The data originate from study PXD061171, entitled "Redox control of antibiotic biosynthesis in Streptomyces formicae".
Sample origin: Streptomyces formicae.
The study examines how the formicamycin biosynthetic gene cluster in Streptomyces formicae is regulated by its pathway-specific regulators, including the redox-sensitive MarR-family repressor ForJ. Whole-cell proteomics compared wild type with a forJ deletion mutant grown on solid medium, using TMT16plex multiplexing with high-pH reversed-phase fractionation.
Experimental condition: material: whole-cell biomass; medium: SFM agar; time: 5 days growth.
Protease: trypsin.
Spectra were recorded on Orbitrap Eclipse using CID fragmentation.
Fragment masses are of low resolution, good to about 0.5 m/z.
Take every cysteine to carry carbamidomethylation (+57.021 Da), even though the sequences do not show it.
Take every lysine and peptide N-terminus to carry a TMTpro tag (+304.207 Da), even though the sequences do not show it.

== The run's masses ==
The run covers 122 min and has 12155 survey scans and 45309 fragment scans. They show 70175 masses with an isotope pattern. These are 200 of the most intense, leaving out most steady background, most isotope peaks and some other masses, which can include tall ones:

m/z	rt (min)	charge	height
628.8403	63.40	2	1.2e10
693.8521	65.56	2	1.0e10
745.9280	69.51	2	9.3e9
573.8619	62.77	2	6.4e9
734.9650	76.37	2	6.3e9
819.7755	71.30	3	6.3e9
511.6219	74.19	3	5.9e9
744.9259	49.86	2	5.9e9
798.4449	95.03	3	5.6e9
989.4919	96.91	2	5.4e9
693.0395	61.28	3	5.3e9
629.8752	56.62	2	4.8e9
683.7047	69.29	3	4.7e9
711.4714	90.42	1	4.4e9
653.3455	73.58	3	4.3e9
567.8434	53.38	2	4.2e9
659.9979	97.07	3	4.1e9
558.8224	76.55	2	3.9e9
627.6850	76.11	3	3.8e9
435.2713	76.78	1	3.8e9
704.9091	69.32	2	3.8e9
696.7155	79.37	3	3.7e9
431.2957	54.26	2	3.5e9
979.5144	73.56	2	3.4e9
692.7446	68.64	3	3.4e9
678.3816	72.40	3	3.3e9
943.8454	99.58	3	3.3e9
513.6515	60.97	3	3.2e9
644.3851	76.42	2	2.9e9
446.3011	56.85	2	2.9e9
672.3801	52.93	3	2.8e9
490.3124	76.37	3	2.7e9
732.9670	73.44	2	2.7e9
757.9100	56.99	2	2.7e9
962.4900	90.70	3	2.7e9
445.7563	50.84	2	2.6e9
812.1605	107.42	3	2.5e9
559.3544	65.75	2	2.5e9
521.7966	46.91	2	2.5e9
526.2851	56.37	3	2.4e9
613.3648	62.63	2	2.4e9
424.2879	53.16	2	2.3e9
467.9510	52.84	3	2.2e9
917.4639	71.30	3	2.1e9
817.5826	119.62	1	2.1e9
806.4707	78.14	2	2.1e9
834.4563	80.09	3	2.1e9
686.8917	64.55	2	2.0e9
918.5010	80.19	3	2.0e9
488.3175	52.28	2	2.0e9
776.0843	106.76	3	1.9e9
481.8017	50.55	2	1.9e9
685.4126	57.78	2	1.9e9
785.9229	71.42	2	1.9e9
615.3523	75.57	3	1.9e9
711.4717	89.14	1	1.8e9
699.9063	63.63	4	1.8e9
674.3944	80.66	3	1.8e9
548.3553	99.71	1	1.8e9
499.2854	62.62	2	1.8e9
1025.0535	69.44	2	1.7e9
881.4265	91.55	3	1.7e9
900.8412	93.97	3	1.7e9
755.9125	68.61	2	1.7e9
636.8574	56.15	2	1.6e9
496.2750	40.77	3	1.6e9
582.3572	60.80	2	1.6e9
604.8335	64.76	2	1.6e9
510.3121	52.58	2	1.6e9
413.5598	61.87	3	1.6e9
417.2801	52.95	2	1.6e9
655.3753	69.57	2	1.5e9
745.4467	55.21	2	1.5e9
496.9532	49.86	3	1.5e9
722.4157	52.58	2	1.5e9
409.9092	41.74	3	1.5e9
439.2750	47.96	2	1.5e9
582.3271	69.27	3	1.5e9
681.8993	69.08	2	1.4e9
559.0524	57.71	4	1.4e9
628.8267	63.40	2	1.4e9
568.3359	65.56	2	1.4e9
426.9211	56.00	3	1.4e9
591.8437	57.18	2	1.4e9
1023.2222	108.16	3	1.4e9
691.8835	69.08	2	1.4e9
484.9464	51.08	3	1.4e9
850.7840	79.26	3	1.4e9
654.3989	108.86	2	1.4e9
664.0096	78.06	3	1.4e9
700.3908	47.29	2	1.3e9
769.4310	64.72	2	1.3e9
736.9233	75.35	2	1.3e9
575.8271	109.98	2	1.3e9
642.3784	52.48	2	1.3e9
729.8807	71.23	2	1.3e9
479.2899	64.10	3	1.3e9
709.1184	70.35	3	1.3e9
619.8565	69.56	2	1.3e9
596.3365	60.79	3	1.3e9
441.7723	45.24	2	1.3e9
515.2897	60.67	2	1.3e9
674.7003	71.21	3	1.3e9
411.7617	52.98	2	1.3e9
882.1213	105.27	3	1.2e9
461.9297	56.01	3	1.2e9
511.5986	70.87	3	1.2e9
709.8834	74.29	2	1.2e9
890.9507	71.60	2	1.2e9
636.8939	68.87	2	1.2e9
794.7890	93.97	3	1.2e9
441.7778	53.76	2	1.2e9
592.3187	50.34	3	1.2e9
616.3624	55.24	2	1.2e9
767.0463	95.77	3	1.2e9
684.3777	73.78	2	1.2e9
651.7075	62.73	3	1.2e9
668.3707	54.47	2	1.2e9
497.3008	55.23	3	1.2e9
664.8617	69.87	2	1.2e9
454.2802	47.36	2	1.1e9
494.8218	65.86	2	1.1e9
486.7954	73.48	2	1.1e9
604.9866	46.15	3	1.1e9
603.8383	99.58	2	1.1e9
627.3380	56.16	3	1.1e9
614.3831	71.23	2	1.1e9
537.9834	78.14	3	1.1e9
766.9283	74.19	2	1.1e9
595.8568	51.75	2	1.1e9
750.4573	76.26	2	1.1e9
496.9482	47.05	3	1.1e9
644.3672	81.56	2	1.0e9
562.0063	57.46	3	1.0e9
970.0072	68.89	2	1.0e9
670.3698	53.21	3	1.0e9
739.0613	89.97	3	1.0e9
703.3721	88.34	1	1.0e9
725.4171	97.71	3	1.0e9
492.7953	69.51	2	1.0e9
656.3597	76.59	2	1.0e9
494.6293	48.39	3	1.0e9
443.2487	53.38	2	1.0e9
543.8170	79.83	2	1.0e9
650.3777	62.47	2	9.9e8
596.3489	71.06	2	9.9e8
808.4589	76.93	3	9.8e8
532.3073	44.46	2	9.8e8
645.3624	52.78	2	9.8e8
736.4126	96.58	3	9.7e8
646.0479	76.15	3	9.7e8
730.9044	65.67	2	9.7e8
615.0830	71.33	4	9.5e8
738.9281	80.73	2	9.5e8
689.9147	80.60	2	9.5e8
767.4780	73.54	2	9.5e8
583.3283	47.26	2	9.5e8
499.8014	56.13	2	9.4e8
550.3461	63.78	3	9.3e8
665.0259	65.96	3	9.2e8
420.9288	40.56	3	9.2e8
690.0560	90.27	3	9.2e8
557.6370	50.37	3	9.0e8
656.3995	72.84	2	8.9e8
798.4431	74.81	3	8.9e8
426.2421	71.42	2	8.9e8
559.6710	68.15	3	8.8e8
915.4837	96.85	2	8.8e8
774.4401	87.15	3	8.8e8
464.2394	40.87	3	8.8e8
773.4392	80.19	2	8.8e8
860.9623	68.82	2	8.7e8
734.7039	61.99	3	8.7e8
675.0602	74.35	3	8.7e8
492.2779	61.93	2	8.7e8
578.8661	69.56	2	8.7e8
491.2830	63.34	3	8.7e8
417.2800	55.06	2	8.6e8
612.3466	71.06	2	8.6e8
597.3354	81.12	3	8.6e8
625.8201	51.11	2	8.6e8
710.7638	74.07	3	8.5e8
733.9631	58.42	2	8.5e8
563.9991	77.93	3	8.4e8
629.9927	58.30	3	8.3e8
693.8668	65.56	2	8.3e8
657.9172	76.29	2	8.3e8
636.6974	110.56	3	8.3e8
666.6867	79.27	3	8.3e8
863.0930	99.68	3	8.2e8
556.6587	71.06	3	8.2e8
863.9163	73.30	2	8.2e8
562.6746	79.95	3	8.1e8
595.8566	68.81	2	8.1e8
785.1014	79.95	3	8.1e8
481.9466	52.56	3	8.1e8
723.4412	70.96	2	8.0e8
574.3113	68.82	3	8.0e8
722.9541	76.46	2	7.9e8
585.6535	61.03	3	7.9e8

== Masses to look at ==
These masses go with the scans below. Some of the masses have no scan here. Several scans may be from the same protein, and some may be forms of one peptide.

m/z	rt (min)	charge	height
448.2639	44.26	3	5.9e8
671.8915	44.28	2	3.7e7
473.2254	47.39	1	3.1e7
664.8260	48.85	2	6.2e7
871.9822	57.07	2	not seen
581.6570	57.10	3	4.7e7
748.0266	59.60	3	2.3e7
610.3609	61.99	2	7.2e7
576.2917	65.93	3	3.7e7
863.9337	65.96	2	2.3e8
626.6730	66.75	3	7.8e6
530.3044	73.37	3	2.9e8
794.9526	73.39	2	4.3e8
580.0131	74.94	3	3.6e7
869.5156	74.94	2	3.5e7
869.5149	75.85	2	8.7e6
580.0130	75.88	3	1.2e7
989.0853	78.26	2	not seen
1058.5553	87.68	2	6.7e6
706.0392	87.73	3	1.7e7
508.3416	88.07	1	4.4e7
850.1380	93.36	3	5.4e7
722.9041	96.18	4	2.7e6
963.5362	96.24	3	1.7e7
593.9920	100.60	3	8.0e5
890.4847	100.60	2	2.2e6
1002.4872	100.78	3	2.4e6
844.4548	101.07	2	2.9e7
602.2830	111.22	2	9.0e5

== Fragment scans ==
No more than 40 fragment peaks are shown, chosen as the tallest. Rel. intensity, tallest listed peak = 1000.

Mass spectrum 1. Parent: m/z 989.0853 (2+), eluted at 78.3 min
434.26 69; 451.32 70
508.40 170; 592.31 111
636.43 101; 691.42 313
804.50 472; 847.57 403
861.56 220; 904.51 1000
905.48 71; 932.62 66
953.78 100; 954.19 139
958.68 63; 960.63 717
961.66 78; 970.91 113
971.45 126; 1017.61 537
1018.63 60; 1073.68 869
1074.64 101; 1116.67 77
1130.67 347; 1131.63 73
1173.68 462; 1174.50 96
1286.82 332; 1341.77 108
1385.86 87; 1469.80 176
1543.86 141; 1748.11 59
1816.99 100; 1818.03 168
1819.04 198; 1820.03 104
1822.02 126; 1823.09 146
Best match: EGTVLGVLGPNGAGK
Confidence: 0.99
Assignments:
b1: 434.26
y1: 451.32
y2: 508.40
b3: 592.31
y4: 636.43
b4: 691.42
b5: 804.50
y6: 847.57
b6: 861.56
y7: 904.51
y7 13C: 905.48
a7: 932.62
b7: 960.63
b7 13C: 961.66
y8: 1017.61
y8 13C: 1018.63
b8: 1073.68
b8 13C: 1074.64
y9: 1116.67
b9: 1130.67
b9 13C: 1131.63
y10: 1173.68
y10 13C: 1174.50
y11: 1286.82
b11: 1341.77
y12: 1385.86
b13: 1469.80
y14: 1543.86

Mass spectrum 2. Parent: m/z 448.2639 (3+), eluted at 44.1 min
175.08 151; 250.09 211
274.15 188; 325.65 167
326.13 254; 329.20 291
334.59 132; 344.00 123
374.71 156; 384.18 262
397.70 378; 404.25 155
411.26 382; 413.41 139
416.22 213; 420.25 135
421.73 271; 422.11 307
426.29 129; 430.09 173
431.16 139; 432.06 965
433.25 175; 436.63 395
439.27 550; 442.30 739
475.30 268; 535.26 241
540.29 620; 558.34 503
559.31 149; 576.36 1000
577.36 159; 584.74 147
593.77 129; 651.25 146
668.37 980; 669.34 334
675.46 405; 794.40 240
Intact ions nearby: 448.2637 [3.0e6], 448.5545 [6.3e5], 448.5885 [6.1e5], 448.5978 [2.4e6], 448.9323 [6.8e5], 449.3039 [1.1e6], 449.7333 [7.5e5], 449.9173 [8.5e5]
Best match: VATVQEHVR
Confidence: 0.99
Assignments:
y1: 175.08
y2: 274.15
y5-18^2+: 325.65
b4-18^2+: 329.20
y5^2+: 334.59
y6^2+: 384.18
b1: 404.25
y3: 411.26
parent-18^3+: 442.30
b2: 475.30
b7^2+: 535.26
y4: 540.29
b3-18: 558.34
b3-18 13C: 559.31
b3: 576.36
b3 13C: 577.36
b8^2+: 584.74
y5: 668.37
y5 13C: 669.34
b4: 675.46

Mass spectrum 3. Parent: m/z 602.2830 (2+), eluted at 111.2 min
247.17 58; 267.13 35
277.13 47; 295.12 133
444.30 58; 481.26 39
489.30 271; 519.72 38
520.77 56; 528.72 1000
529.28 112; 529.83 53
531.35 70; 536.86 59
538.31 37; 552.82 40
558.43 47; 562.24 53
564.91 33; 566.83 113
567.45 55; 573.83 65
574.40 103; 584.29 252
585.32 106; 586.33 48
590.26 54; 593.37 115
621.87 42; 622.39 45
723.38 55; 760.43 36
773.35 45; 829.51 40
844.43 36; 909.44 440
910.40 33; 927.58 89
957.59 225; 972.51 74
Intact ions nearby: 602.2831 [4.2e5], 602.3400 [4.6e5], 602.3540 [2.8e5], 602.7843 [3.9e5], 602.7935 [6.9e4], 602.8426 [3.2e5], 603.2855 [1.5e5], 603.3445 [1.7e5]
Best match: no reliable match

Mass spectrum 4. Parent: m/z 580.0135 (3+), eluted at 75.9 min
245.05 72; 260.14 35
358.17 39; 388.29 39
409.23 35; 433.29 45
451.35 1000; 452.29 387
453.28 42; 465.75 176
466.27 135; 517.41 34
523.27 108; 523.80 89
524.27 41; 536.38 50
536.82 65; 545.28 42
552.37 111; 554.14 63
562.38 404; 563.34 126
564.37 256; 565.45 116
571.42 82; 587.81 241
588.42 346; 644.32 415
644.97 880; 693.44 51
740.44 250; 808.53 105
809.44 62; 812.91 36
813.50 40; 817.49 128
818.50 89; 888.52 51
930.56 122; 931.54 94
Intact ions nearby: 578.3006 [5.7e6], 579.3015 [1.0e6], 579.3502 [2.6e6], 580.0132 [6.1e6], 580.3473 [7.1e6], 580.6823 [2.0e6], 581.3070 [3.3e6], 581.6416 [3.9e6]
Best match: VIAN(+0.98)GGIDELK
Confidence: 0.95
Assignments:
b6^2+: 409.23
y1-18: 433.29
y1: 451.35
y1 13C: 452.29
b7^2+: 465.75
b2: 517.41
b8^2+: 523.27
y2: 564.37
y2 13C: 565.45
b3-17: 571.42
b9^2+: 587.81
b3: 588.42
b10^2+: 644.32
y3: 693.44
y4: 808.53
y4 13C: 809.44
b6: 817.49
b7: 930.56

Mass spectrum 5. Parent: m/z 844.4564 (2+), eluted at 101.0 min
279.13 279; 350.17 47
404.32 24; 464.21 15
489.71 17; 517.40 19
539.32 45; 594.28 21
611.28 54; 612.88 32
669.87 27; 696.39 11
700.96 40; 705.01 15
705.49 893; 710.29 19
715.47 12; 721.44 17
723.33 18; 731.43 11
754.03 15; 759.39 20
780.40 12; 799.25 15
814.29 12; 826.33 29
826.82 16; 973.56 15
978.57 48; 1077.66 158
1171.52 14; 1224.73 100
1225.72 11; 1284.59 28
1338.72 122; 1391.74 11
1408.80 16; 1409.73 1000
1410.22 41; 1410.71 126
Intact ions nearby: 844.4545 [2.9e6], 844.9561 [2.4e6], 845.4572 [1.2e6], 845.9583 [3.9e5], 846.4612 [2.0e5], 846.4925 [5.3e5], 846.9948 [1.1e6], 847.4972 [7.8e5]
Best match: VIGFQEVFNAPY
Confidence: 0.99
Assignments:
y2: 279.13
y3: 350.17
b1: 404.32
y4: 464.21
b2: 517.40
y5-17: 594.28
y5: 611.28
b4: 721.44
b6: 978.57
b7: 1077.66
b8: 1224.73
b8 13C: 1225.72
y11: 1284.59
b9: 1338.72
b10-18: 1391.74
b10: 1409.73

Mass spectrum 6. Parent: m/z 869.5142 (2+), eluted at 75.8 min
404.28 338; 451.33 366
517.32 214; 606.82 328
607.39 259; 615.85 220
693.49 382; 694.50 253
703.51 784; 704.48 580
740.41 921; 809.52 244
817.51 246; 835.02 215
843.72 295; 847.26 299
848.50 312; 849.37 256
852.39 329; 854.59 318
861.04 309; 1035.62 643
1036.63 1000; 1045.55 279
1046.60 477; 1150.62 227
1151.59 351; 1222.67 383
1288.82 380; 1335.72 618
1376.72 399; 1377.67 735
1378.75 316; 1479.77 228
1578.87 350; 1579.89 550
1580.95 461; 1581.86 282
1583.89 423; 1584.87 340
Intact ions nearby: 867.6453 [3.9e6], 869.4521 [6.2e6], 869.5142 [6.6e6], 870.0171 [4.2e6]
Same neutral mass as scan 4, at another charge and at about the same time. Recurring here: scan 4's b2, b6, y1 and y3.
Best match: VIAN(+0.98)GGIDELK
Confidence: 0.99
Assignments:
b1: 404.28
y1: 451.33
b2: 517.32
y3: 693.49
b4: 703.51
b6: 817.51
y7: 1035.62
b8: 1045.55
y8: 1150.62

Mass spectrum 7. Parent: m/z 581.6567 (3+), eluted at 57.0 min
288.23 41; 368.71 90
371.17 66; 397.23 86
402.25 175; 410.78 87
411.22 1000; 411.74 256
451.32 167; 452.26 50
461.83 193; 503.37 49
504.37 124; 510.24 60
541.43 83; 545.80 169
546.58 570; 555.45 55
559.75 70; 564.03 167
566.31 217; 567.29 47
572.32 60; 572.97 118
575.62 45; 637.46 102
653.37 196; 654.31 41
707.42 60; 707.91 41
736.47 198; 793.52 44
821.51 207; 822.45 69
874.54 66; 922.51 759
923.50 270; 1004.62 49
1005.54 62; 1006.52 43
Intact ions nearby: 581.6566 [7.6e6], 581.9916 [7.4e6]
Best match: GQFVGEPASDK
Confidence: 0.99
Assignments:
b4^2+: 368.71
b5^2+: 397.23
y5-18^2+: 402.25
y5^2+: 411.22
y1: 451.32
y1 13C: 452.26
b6^2+: 461.83
y7^2+: 504.37
b7^2+: 510.24
b8^2+: 545.80
y2: 566.31
y2 13C: 567.29
parent-18^3+: 575.62
b3: 637.46
y3: 653.37
y3 13C: 654.31
y4-17: 707.42
b4: 736.47
b5: 793.52
y5: 821.51
y5 13C: 822.45
b6: 922.51
b6 13C: 923.50

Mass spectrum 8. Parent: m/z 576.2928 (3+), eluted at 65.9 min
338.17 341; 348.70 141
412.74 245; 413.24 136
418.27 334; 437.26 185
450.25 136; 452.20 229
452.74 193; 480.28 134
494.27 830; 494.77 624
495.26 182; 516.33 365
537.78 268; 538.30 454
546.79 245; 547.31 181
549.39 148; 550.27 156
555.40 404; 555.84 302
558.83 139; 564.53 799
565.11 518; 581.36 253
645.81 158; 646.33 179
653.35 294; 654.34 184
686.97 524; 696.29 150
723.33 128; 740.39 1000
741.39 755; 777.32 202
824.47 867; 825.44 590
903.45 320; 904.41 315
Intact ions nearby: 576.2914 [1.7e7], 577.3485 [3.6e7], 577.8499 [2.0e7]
Best match: LYDQYSDTVYR
Confidence: 0.99
Assignments:
y2: 338.17
b1: 418.27
y3: 437.26
y7^2+: 452.20
b5^2+: 494.27
y8^2+: 516.33
b6^2+: 537.78
y4: 538.30
b2: 581.36
b8^2+: 645.81
y5: 653.35
b3: 696.29
y6-17: 723.33
y6: 740.39
b4: 824.47
b4 13C: 825.44
y7: 903.45

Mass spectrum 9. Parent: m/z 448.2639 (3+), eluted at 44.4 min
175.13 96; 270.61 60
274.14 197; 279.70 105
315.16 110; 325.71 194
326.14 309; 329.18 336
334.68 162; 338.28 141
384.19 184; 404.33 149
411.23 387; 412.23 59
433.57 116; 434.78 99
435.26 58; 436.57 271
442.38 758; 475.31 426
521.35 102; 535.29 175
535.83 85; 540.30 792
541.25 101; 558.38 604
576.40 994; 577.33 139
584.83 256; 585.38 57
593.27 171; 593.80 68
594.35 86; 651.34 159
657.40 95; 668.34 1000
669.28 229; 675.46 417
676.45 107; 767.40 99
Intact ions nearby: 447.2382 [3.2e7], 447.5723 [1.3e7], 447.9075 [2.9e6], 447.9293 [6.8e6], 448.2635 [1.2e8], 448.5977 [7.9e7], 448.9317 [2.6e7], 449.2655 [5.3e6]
The same precursor as scan 2 and at about the same time. Shared peaks include that scan's b8^2+, y1, y2, y3, y4, y5, y5^2+ and y6^2+.
Best match: VATVQEHVR
Confidence: 0.99
Assignments:
y1: 175.13
y4^2+: 270.61
y2: 274.14
y5-18^2+: 325.71
b4-18^2+: 329.18
y5^2+: 334.68
b4^2+: 338.28
y6^2+: 384.19
b1: 404.33
y3: 411.23
y3 13C: 412.23
parent-18^3+: 442.38
b2: 475.31
b7^2+: 535.29
y4: 540.30
y4 13C: 541.25
b3-18: 558.38
b3: 576.40
b3 13C: 577.33
b8^2+: 584.83
y5-17: 651.34
b4-18: 657.40
y5: 668.34
y5 13C: 669.28
b4: 675.46
b4 13C: 676.45
y6: 767.40

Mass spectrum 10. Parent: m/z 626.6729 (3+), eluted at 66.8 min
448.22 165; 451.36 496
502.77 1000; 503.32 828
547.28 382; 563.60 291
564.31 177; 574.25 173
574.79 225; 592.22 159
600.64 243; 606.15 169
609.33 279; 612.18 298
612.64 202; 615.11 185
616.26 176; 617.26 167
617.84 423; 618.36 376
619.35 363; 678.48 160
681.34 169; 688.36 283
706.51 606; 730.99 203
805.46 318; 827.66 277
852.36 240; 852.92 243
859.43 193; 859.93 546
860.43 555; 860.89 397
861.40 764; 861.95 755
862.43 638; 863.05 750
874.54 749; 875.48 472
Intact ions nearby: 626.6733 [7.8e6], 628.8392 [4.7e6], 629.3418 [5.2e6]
Best match: TPTREDWALISER
Confidence: 0.90
Assignments:
b6^2+: 502.77
b2: 503.32
y6 or y11^2+: 688.36
b12^2+: 852.92
y7: 874.54
y7 13C: 875.48

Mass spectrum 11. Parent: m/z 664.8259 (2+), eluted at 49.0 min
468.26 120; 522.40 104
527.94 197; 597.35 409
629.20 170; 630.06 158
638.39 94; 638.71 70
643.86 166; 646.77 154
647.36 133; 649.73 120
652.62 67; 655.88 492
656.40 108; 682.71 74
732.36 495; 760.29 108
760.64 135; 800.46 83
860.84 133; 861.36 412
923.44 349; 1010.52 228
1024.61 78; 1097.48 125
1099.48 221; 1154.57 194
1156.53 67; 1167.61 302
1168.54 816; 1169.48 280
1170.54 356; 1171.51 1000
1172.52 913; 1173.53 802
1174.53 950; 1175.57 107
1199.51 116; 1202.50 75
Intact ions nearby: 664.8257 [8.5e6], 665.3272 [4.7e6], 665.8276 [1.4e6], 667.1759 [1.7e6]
Best match: YEYYSSGR
Confidence: 0.99
Assignments:
b1: 468.26
b2: 597.35
parent-18^2+: 655.88
y6: 732.36
b3: 760.29
y7: 861.36
b4: 923.44
b5: 1010.52
b6: 1097.48
b7: 1154.57

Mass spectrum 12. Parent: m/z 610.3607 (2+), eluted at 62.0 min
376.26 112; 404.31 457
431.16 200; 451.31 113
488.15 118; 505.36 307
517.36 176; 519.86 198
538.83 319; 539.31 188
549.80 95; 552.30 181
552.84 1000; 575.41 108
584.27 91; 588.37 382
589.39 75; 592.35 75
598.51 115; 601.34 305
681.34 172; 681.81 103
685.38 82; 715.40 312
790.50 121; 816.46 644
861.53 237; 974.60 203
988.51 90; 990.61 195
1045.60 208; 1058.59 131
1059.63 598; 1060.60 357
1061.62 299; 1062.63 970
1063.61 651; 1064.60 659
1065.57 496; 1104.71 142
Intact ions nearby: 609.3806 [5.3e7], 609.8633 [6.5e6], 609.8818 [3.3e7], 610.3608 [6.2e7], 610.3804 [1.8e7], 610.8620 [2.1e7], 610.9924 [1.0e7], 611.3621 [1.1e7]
Best match: VTPGMALAR
Confidence: 0.99
Assignments:
a1: 376.26
b1: 404.31
b2: 505.36
parent-18^2+: 601.34
y7: 715.40
b5: 790.50
y8: 816.46
b6: 861.53
b7: 974.60
b8: 1045.60

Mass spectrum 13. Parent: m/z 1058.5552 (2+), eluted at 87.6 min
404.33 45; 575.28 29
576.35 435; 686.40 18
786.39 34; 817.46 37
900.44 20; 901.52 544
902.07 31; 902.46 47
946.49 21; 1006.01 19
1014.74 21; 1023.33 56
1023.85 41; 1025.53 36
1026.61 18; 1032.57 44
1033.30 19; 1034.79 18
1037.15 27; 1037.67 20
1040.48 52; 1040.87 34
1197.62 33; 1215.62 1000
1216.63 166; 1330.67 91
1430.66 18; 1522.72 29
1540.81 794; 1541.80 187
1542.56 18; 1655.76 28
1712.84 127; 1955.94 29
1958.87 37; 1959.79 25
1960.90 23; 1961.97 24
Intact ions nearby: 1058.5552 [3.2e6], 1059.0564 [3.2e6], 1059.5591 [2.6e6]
Best match: VGDPLDPATEMGALAGAAR
Confidence: 0.90
Assignments:
b1: 404.33
b3: 576.35
y8: 686.40
b5: 786.39
y9: 817.46
b6: 901.52
y10: 946.49
y13-18: 1197.62
y13: 1215.62
y13 13C: 1216.63
y14: 1330.67
b11: 1430.66
y16-18: 1522.72
y16: 1540.81
y16 13C: 1541.80
y17: 1655.76
y18: 1712.84

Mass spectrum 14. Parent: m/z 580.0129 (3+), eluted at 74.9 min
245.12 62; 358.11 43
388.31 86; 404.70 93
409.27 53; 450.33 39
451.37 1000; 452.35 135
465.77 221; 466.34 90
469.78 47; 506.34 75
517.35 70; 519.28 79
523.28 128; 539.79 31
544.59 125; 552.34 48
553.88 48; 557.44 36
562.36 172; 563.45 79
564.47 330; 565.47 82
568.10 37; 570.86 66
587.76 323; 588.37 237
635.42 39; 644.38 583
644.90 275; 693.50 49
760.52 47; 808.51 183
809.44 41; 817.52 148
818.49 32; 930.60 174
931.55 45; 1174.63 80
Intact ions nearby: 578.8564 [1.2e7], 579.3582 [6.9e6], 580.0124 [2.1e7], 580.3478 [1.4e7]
The same precursor as scan 4. Shared peaks include scan 4's b7^2+, b8^2+, b9^2+, b10^2+, y1, y2, y3 and y4.
Best match: VIAN(+0.98)GGIDELK
Confidence: 0.95
Assignments:
y4^2+: 404.70
b6^2+: 409.27
y1: 451.37
y1 13C: 452.35
b7^2+: 465.77
b2: 517.35
b8^2+: 523.28
y2: 564.47
y2 13C: 565.47
b9^2+: 587.76
b10-18^2+: 635.42
b10^2+: 644.38
y3: 693.50
b5: 760.52
y4: 808.51
y4 13C: 809.44
b6: 817.52
b6 13C: 818.49
b7: 930.60
b7 13C: 931.55
b9: 1174.63

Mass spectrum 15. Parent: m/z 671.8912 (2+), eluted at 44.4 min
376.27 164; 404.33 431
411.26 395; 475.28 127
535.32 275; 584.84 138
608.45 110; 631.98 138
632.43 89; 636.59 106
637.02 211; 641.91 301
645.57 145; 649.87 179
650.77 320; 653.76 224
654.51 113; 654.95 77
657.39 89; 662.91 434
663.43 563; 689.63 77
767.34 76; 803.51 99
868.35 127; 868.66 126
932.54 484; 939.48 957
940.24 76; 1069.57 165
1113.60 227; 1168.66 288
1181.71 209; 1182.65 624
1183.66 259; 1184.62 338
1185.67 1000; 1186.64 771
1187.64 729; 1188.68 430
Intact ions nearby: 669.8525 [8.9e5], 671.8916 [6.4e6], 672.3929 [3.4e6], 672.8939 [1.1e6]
Same neutral mass as scan 2, in a different charge state and at about the same time. Shared peaks include scan 2's b1, b2, b7^2+, b8^2+ and y3.
Best match: VATVQEHVR
Confidence: 0.99
Assignments:
a1: 376.27
b1: 404.33
y3: 411.26
b2: 475.28
b7^2+: 535.32
b8^2+: 584.84
b4-18: 657.39
parent-18^2+: 662.91
y6: 767.34
b5: 803.51
y7: 868.35
b6: 932.54
y8: 939.48
b7: 1069.57
b8: 1168.66

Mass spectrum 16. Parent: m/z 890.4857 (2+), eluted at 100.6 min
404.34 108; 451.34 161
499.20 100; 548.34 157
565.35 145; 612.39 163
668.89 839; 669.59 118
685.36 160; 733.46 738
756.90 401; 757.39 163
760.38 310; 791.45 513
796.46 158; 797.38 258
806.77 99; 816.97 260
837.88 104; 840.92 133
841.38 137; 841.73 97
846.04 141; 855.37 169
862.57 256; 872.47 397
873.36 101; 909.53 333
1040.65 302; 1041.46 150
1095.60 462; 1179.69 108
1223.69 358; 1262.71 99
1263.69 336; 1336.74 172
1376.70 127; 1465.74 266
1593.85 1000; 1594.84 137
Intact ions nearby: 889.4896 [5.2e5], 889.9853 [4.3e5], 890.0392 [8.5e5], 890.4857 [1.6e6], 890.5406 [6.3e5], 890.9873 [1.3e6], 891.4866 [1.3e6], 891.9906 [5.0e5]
Best match: GLSAYLWQLEQPA
Confidence: 0.99
Assignments:
y6: 685.36
b5: 796.46
b6: 909.53
b7: 1095.60
b8: 1223.69
b9: 1336.74
b10: 1465.74
b11: 1593.85
b11 13C: 1594.84

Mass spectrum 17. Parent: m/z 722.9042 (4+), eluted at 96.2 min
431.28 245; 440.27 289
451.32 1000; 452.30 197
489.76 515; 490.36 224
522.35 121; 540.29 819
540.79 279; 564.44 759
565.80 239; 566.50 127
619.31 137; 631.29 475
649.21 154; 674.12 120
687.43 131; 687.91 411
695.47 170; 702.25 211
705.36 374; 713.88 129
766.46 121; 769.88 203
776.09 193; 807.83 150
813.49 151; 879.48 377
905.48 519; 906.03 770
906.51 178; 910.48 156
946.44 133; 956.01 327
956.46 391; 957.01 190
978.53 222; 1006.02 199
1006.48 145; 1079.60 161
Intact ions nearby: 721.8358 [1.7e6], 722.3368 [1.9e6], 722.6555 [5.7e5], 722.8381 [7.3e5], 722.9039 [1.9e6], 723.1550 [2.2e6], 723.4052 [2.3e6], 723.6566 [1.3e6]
Best match: CLSTLVTPDSGTALVAGYDVLK
Confidence: 0.90
Assignments:
y1: 451.32
y1 13C: 452.30
y2: 564.44
b4: 766.46
b5: 879.48
y15^2+: 905.48
b15^2+: 910.48
b16^2+: 946.44
y16^2+: 956.46
b6: 978.53
y17^2+: 1006.02
b7: 1079.60

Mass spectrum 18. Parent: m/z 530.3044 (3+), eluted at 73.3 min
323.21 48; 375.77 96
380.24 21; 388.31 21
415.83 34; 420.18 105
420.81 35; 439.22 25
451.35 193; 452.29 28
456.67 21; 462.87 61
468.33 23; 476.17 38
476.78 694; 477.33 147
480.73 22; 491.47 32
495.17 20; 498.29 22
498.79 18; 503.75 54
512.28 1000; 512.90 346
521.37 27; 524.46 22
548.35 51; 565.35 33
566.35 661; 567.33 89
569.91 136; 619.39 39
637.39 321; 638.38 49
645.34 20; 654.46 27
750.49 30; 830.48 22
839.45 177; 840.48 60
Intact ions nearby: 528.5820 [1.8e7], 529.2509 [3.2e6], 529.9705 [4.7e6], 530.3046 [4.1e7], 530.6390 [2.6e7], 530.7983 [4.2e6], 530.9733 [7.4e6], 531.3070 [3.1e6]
Best match: WYGQLADK
Confidence: 0.99
Assignments:
y4^2+: 375.77
b4^2+: 420.18
y1: 451.35
y1 13C: 452.29
b5^2+: 476.78
b6^2+: 512.28
y2-18: 548.35
y2: 566.35
y2 13C: 567.33
b7^2+: 569.91
y3-18: 619.39
y3: 637.39
y3 13C: 638.38
b2: 654.46
y4: 750.49
b4: 839.45
b4 13C: 840.48

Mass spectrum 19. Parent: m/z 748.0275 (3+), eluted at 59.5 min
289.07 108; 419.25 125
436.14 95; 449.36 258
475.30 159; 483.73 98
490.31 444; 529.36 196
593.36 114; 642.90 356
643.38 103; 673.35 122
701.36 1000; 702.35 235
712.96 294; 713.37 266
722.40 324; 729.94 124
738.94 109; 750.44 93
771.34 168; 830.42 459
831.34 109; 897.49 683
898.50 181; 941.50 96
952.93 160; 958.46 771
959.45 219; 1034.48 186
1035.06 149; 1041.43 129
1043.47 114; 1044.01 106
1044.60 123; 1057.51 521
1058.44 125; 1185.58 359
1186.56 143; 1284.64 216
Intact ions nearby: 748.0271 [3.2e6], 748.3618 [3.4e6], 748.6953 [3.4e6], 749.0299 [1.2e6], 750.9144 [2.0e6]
Best match: NAPYFCQVQEPEHYR
Confidence: 0.99
Assignments:
b1: 419.25
y10^3+ or b5^2+: 449.36
y3: 475.30
b2: 490.31
y8^2+: 529.36
y9^2+ or b7^2+: 593.36
b8^2+: 642.90
y10^2+: 673.35
y5: 701.36
y5 13C: 702.35
a4: 722.40
b4: 750.44
b10^2+: 771.34
y6: 830.42
y6 13C: 831.34
b5: 897.49
b5 13C: 898.50
b13^2+: 952.93
y7: 958.46
y7 13C: 959.45
b14^2+: 1034.48
y8 or b6: 1057.51
y9 or b7: 1185.58
b8: 1284.64

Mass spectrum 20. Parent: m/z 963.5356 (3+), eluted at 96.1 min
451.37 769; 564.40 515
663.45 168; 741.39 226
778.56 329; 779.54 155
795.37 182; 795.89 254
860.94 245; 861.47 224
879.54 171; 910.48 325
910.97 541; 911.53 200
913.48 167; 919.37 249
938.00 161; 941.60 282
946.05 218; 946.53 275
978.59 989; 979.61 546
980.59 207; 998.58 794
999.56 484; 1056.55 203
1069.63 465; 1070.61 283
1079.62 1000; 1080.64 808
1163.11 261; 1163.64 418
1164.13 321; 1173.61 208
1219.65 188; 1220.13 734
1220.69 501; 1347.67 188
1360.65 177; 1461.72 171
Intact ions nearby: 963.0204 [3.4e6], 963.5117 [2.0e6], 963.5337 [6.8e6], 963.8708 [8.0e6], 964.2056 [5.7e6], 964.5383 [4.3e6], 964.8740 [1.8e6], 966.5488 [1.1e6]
Same neutral mass as scan 17, at another charge and at about the same time. The peaks in common include scan 17's b5, b6, b7, b15^2+, b16^2+, y1 and y2.
Best match: CLSTLVTPDSGTALVAGYDVLK
Confidence: 0.90
Assignments:
y1: 451.37
y2: 564.40
y3: 663.45
y4: 778.56
y4 13C: 779.54
b13-18^2+: 795.37
b14^2+: 860.94
b5: 879.54
b15^2+: 910.97
y5: 941.60
b16^2+: 946.05
b6: 978.59
b6 13C: 979.61
y6: 998.58
y6 13C: 999.56
b18^2+: 1056.55
y7: 1069.63
y7 13C: 1070.61
b7: 1079.62
b7 13C: 1080.64
b20^2+: 1163.11
b21^2+: 1220.13
b10-18: 1360.65

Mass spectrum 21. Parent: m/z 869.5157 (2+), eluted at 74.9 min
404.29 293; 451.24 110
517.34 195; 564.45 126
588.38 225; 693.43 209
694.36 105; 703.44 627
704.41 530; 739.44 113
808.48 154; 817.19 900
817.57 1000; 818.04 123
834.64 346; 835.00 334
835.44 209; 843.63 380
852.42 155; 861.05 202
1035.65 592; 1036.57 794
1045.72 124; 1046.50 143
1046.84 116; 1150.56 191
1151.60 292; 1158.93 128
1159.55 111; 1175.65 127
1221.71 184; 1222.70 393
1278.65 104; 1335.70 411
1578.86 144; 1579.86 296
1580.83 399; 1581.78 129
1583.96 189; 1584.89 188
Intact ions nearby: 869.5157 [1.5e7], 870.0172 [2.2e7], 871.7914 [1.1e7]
Same neutral mass as scan 14, in a different charge state and at about the same time. Shared peaks include that scan's b2, b6, y1, y2, y3 and y4.
Best match: VIAN(+0.98)GGIDELK
Confidence: 0.99
Assignments:
b1: 404.29
y1: 451.24
b2: 517.34
y2: 564.45
b3: 588.38
y3: 693.43
y3 13C: 694.36
b4: 703.44
y4: 808.48
b6: 817.57
y7: 1035.65
b8: 1045.72
y8: 1150.56
y9: 1221.71

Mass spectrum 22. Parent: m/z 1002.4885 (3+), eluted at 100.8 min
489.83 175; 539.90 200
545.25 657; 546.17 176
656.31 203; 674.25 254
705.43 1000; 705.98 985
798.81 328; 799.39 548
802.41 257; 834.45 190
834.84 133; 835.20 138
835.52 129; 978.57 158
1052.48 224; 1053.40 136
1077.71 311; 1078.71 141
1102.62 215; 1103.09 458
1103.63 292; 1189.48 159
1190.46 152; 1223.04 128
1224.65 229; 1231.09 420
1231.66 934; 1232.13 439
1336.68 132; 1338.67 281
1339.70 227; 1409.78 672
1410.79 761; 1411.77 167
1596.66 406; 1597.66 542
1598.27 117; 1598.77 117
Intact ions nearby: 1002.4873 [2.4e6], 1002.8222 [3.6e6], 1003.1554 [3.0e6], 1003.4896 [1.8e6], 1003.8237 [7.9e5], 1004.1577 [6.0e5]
Compared with scan 5, the neutral mass is about 1317.55 Da heavier. Shared peaks include scan 5's b6, b7, b8, b9 and b10. Shifted by that mass: scan 5's y2 to 1596.66 (y12 here).
Best match: VIGFQEVFNAPYFCQVQEPEHY
Confidence: 0.99
Assignments:
b6^2+: 489.83
y4: 545.25
y4 13C: 546.17
y5-18: 656.31
y5: 674.25
b10^2+: 705.43
y12^2+: 798.81
y6: 802.41
y13^2+: 834.45
b6: 978.57
b7: 1077.71
b7 13C: 1078.71
b16^2+: 1102.62
y9: 1189.48
b8: 1224.65
b18^2+: 1231.09
y10: 1336.68
b9: 1338.67
b9 13C: 1339.70
b10: 1409.78
y12: 1596.66

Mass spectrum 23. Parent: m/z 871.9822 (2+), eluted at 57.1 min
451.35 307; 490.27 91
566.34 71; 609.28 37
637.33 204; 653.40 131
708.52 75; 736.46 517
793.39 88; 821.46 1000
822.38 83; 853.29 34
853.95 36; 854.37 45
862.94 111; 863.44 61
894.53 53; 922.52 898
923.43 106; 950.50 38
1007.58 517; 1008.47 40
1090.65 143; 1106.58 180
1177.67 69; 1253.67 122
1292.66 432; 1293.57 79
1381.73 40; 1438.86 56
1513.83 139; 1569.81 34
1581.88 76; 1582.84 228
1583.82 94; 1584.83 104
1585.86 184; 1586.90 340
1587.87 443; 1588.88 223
Same neutral mass as scan 7, in a different charge state and at about the same time. Recurring here: scan 7's b3, b4, b5, b6, y1, y2, y3 and y5.
Best match: GQFVGEPASDK
Confidence: 0.99
Assignments:
y1: 451.35
b2: 490.27
y2: 566.34
a3: 609.28
b3: 637.33
y3: 653.40
a4: 708.52
b4: 736.46
b5: 793.39
y5: 821.46
y5 13C: 822.38
parent-18^2+: 862.94
a6: 894.53
b6: 922.52
b6 13C: 923.43
y6: 950.50
y7: 1007.58
y7 13C: 1008.47
b8: 1090.65
y8: 1106.58
b9: 1177.67
y9: 1253.67
b10: 1292.66
b10 13C: 1293.57
y10: 1381.73

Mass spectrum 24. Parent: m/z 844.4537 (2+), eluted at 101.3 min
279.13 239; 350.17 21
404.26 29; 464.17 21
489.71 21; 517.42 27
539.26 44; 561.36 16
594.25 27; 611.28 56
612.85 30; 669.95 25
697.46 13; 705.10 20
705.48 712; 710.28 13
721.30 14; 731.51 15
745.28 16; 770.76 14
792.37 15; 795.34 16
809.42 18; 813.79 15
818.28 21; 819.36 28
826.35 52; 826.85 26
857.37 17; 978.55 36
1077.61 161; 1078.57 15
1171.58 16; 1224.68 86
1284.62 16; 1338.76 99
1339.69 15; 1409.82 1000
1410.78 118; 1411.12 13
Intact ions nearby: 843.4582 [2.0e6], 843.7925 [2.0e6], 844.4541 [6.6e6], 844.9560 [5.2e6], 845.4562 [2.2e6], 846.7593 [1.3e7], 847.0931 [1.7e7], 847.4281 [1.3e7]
Same precursor as scan 5 and at about the same time. Shared peaks include scan 5's b7, b8, b9, b10, y2, y3, y4 and y5.
Best match: VIGFQEVFNAPY
Confidence: 0.99
Assignments:
y2: 279.13
y3: 350.17
b1: 404.26
y4: 464.17
b2: 517.42
y5-17: 594.25
y5: 611.28
b6: 978.55
b7: 1077.61
b7 13C: 1078.57
b8: 1224.68
b9: 1338.76
b9 13C: 1339.69
b10: 1409.82
b10 13C: 1410.78

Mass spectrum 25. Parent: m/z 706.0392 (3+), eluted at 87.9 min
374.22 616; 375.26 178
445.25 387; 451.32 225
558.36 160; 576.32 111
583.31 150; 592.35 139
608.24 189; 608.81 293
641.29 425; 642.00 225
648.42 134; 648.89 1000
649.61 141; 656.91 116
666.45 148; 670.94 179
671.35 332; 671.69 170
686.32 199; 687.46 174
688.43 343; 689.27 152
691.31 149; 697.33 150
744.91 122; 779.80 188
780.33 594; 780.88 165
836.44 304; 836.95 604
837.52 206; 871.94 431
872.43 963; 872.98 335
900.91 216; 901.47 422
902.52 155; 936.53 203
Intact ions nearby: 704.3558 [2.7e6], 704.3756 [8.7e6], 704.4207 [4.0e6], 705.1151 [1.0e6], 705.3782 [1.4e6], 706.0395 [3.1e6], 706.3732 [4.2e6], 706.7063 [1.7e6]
The same neutral mass as scan 13, at another charge and at about the same time. Recurring here: that scan's b3, b6 and y8.
Best match: VGDPLDPATEMGALAGAAR
Confidence: 0.90
Assignments:
y4: 374.22
y4 13C: 375.26
y5: 445.25
y6: 558.36
b3: 576.32
y13^2+: 608.81
b10-18^2+: 641.29
y8: 686.32
b13^2+: 780.33
b14^2+: 836.44
b15^2+: 872.43
b16^2+: 900.91
b6: 901.47
b6 13C: 902.52

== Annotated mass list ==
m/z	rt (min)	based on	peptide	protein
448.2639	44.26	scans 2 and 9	VATVQEHVR	Aldehyde dehydrogenase (A0A291Q7D2)
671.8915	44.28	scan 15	VATVQEHVR	Aldehyde dehydrogenase (A0A291Q7D2)
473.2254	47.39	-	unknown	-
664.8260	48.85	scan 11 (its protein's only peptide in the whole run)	YEYYSSGR	Putative DNA-binding protein (A0A291QAT3) (rests on one peptide)
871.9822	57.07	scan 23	GQFVGEPASDK	N-carbamoylputrescine amidase / Omega amidase (Nit2-like protein) (A0A291QJ17)
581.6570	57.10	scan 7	GQFVGEPASDK	N-carbamoylputrescine amidase / Omega amidase (Nit2-like protein) (A0A291QJ17)
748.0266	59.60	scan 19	NAPYFCQVQEPEHYR	N-carbamoylputrescine amidase / Omega amidase (Nit2-like protein) (A0A291QJ17)
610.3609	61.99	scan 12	VTPGMALAR	Aldehyde dehydrogenase (A0A291Q7D2)
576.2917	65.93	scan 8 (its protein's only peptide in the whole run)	LYDQYSDTVYR	Putative RNA polymerase sigma factor (A0A291QDJ5) (rests on one peptide)
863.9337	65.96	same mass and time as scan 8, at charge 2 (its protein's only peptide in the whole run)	LYDQYSDTVYR	Putative RNA polymerase sigma factor (A0A291QDJ5) (rests on one peptide)
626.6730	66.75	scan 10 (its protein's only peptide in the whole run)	TPTREDWALISER	Redox-sensitive transcriptional activator SoxR (A0A291Q7S7) (rests on one peptide)
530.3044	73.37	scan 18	WYGQLADK	Aldehyde dehydrogenase (A0A291Q7D2)
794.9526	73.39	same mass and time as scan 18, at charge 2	WYGQLADK	Aldehyde dehydrogenase (A0A291Q7D2)
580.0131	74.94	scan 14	VIAN(+0.98)GGIDELK	ABC-type xenobiotic transporter (A0A291Q705)
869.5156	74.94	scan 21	VIAN(+0.98)GGIDELK	ABC-type xenobiotic transporter (A0A291Q705)
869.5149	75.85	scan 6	VIAN(+0.98)GGIDELK	ABC-type xenobiotic transporter (A0A291Q705)
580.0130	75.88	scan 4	VIAN(+0.98)GGIDELK	ABC-type xenobiotic transporter (A0A291Q705)
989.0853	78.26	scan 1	EGTVLGVLGPNGAGK	ABC-type xenobiotic transporter (A0A291Q705)
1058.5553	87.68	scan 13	VGDPLDPATEMGALAGAAR	Aldehyde dehydrogenase (A0A291Q7D2)
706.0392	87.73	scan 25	VGDPLDPATEMGALAGAAR	Aldehyde dehydrogenase (A0A291Q7D2)
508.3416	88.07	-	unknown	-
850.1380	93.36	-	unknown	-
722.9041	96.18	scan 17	CLSTLVTPDSGTALVAGYDVLK	ABC-type xenobiotic transporter (A0A291Q705)
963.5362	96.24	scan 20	CLSTLVTPDSGTALVAGYDVLK	ABC-type xenobiotic transporter (A0A291Q705)
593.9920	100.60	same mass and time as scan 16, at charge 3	GLSAYLWQLEQPA	N-carbamoylputrescine amidase / Omega amidase (Nit2-like protein) (A0A291QJ17)
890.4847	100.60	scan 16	GLSAYLWQLEQPA	N-carbamoylputrescine amidase / Omega amidase (Nit2-like protein) (A0A291QJ17)
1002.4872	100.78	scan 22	VIGFQEVFNAPYFCQVQEPEHY	N-carbamoylputrescine amidase / Omega amidase (Nit2-like protein) (A0A291QJ17)
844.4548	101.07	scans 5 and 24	VIGFQEVFNAPY	N-carbamoylputrescine amidase / Omega amidase (Nit2-like protein) (A0A291QJ17)
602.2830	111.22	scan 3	unknown	-

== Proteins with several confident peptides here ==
- Scans 1, 4, 6, 14, 17, 20 and 21: 3 peptides of ABC-type xenobiotic transporter (KY5_2255, A0A291Q705). These scans cover residues 47-61, 67-88 and 231-241 of its 350 residues.
- Scans 2, 9, 12, 13, 15, 18 and 25: 4 peptides of Aldehyde dehydrogenase (KY5_2591, A0A291Q7D2). These scans cover residues 137-144, 338-365 and 398-406 of its 504 residues.
- Scans 5, 7, 16, 19, 22, 23 and 24: 5 peptides of N-carbamoylputrescine amidase / Omega amidase (Nit2-like protein) (KY5_6701, A0A291QJ17). These scans cover residues 39-61, 184-196 and 232-242 of its 280 residues.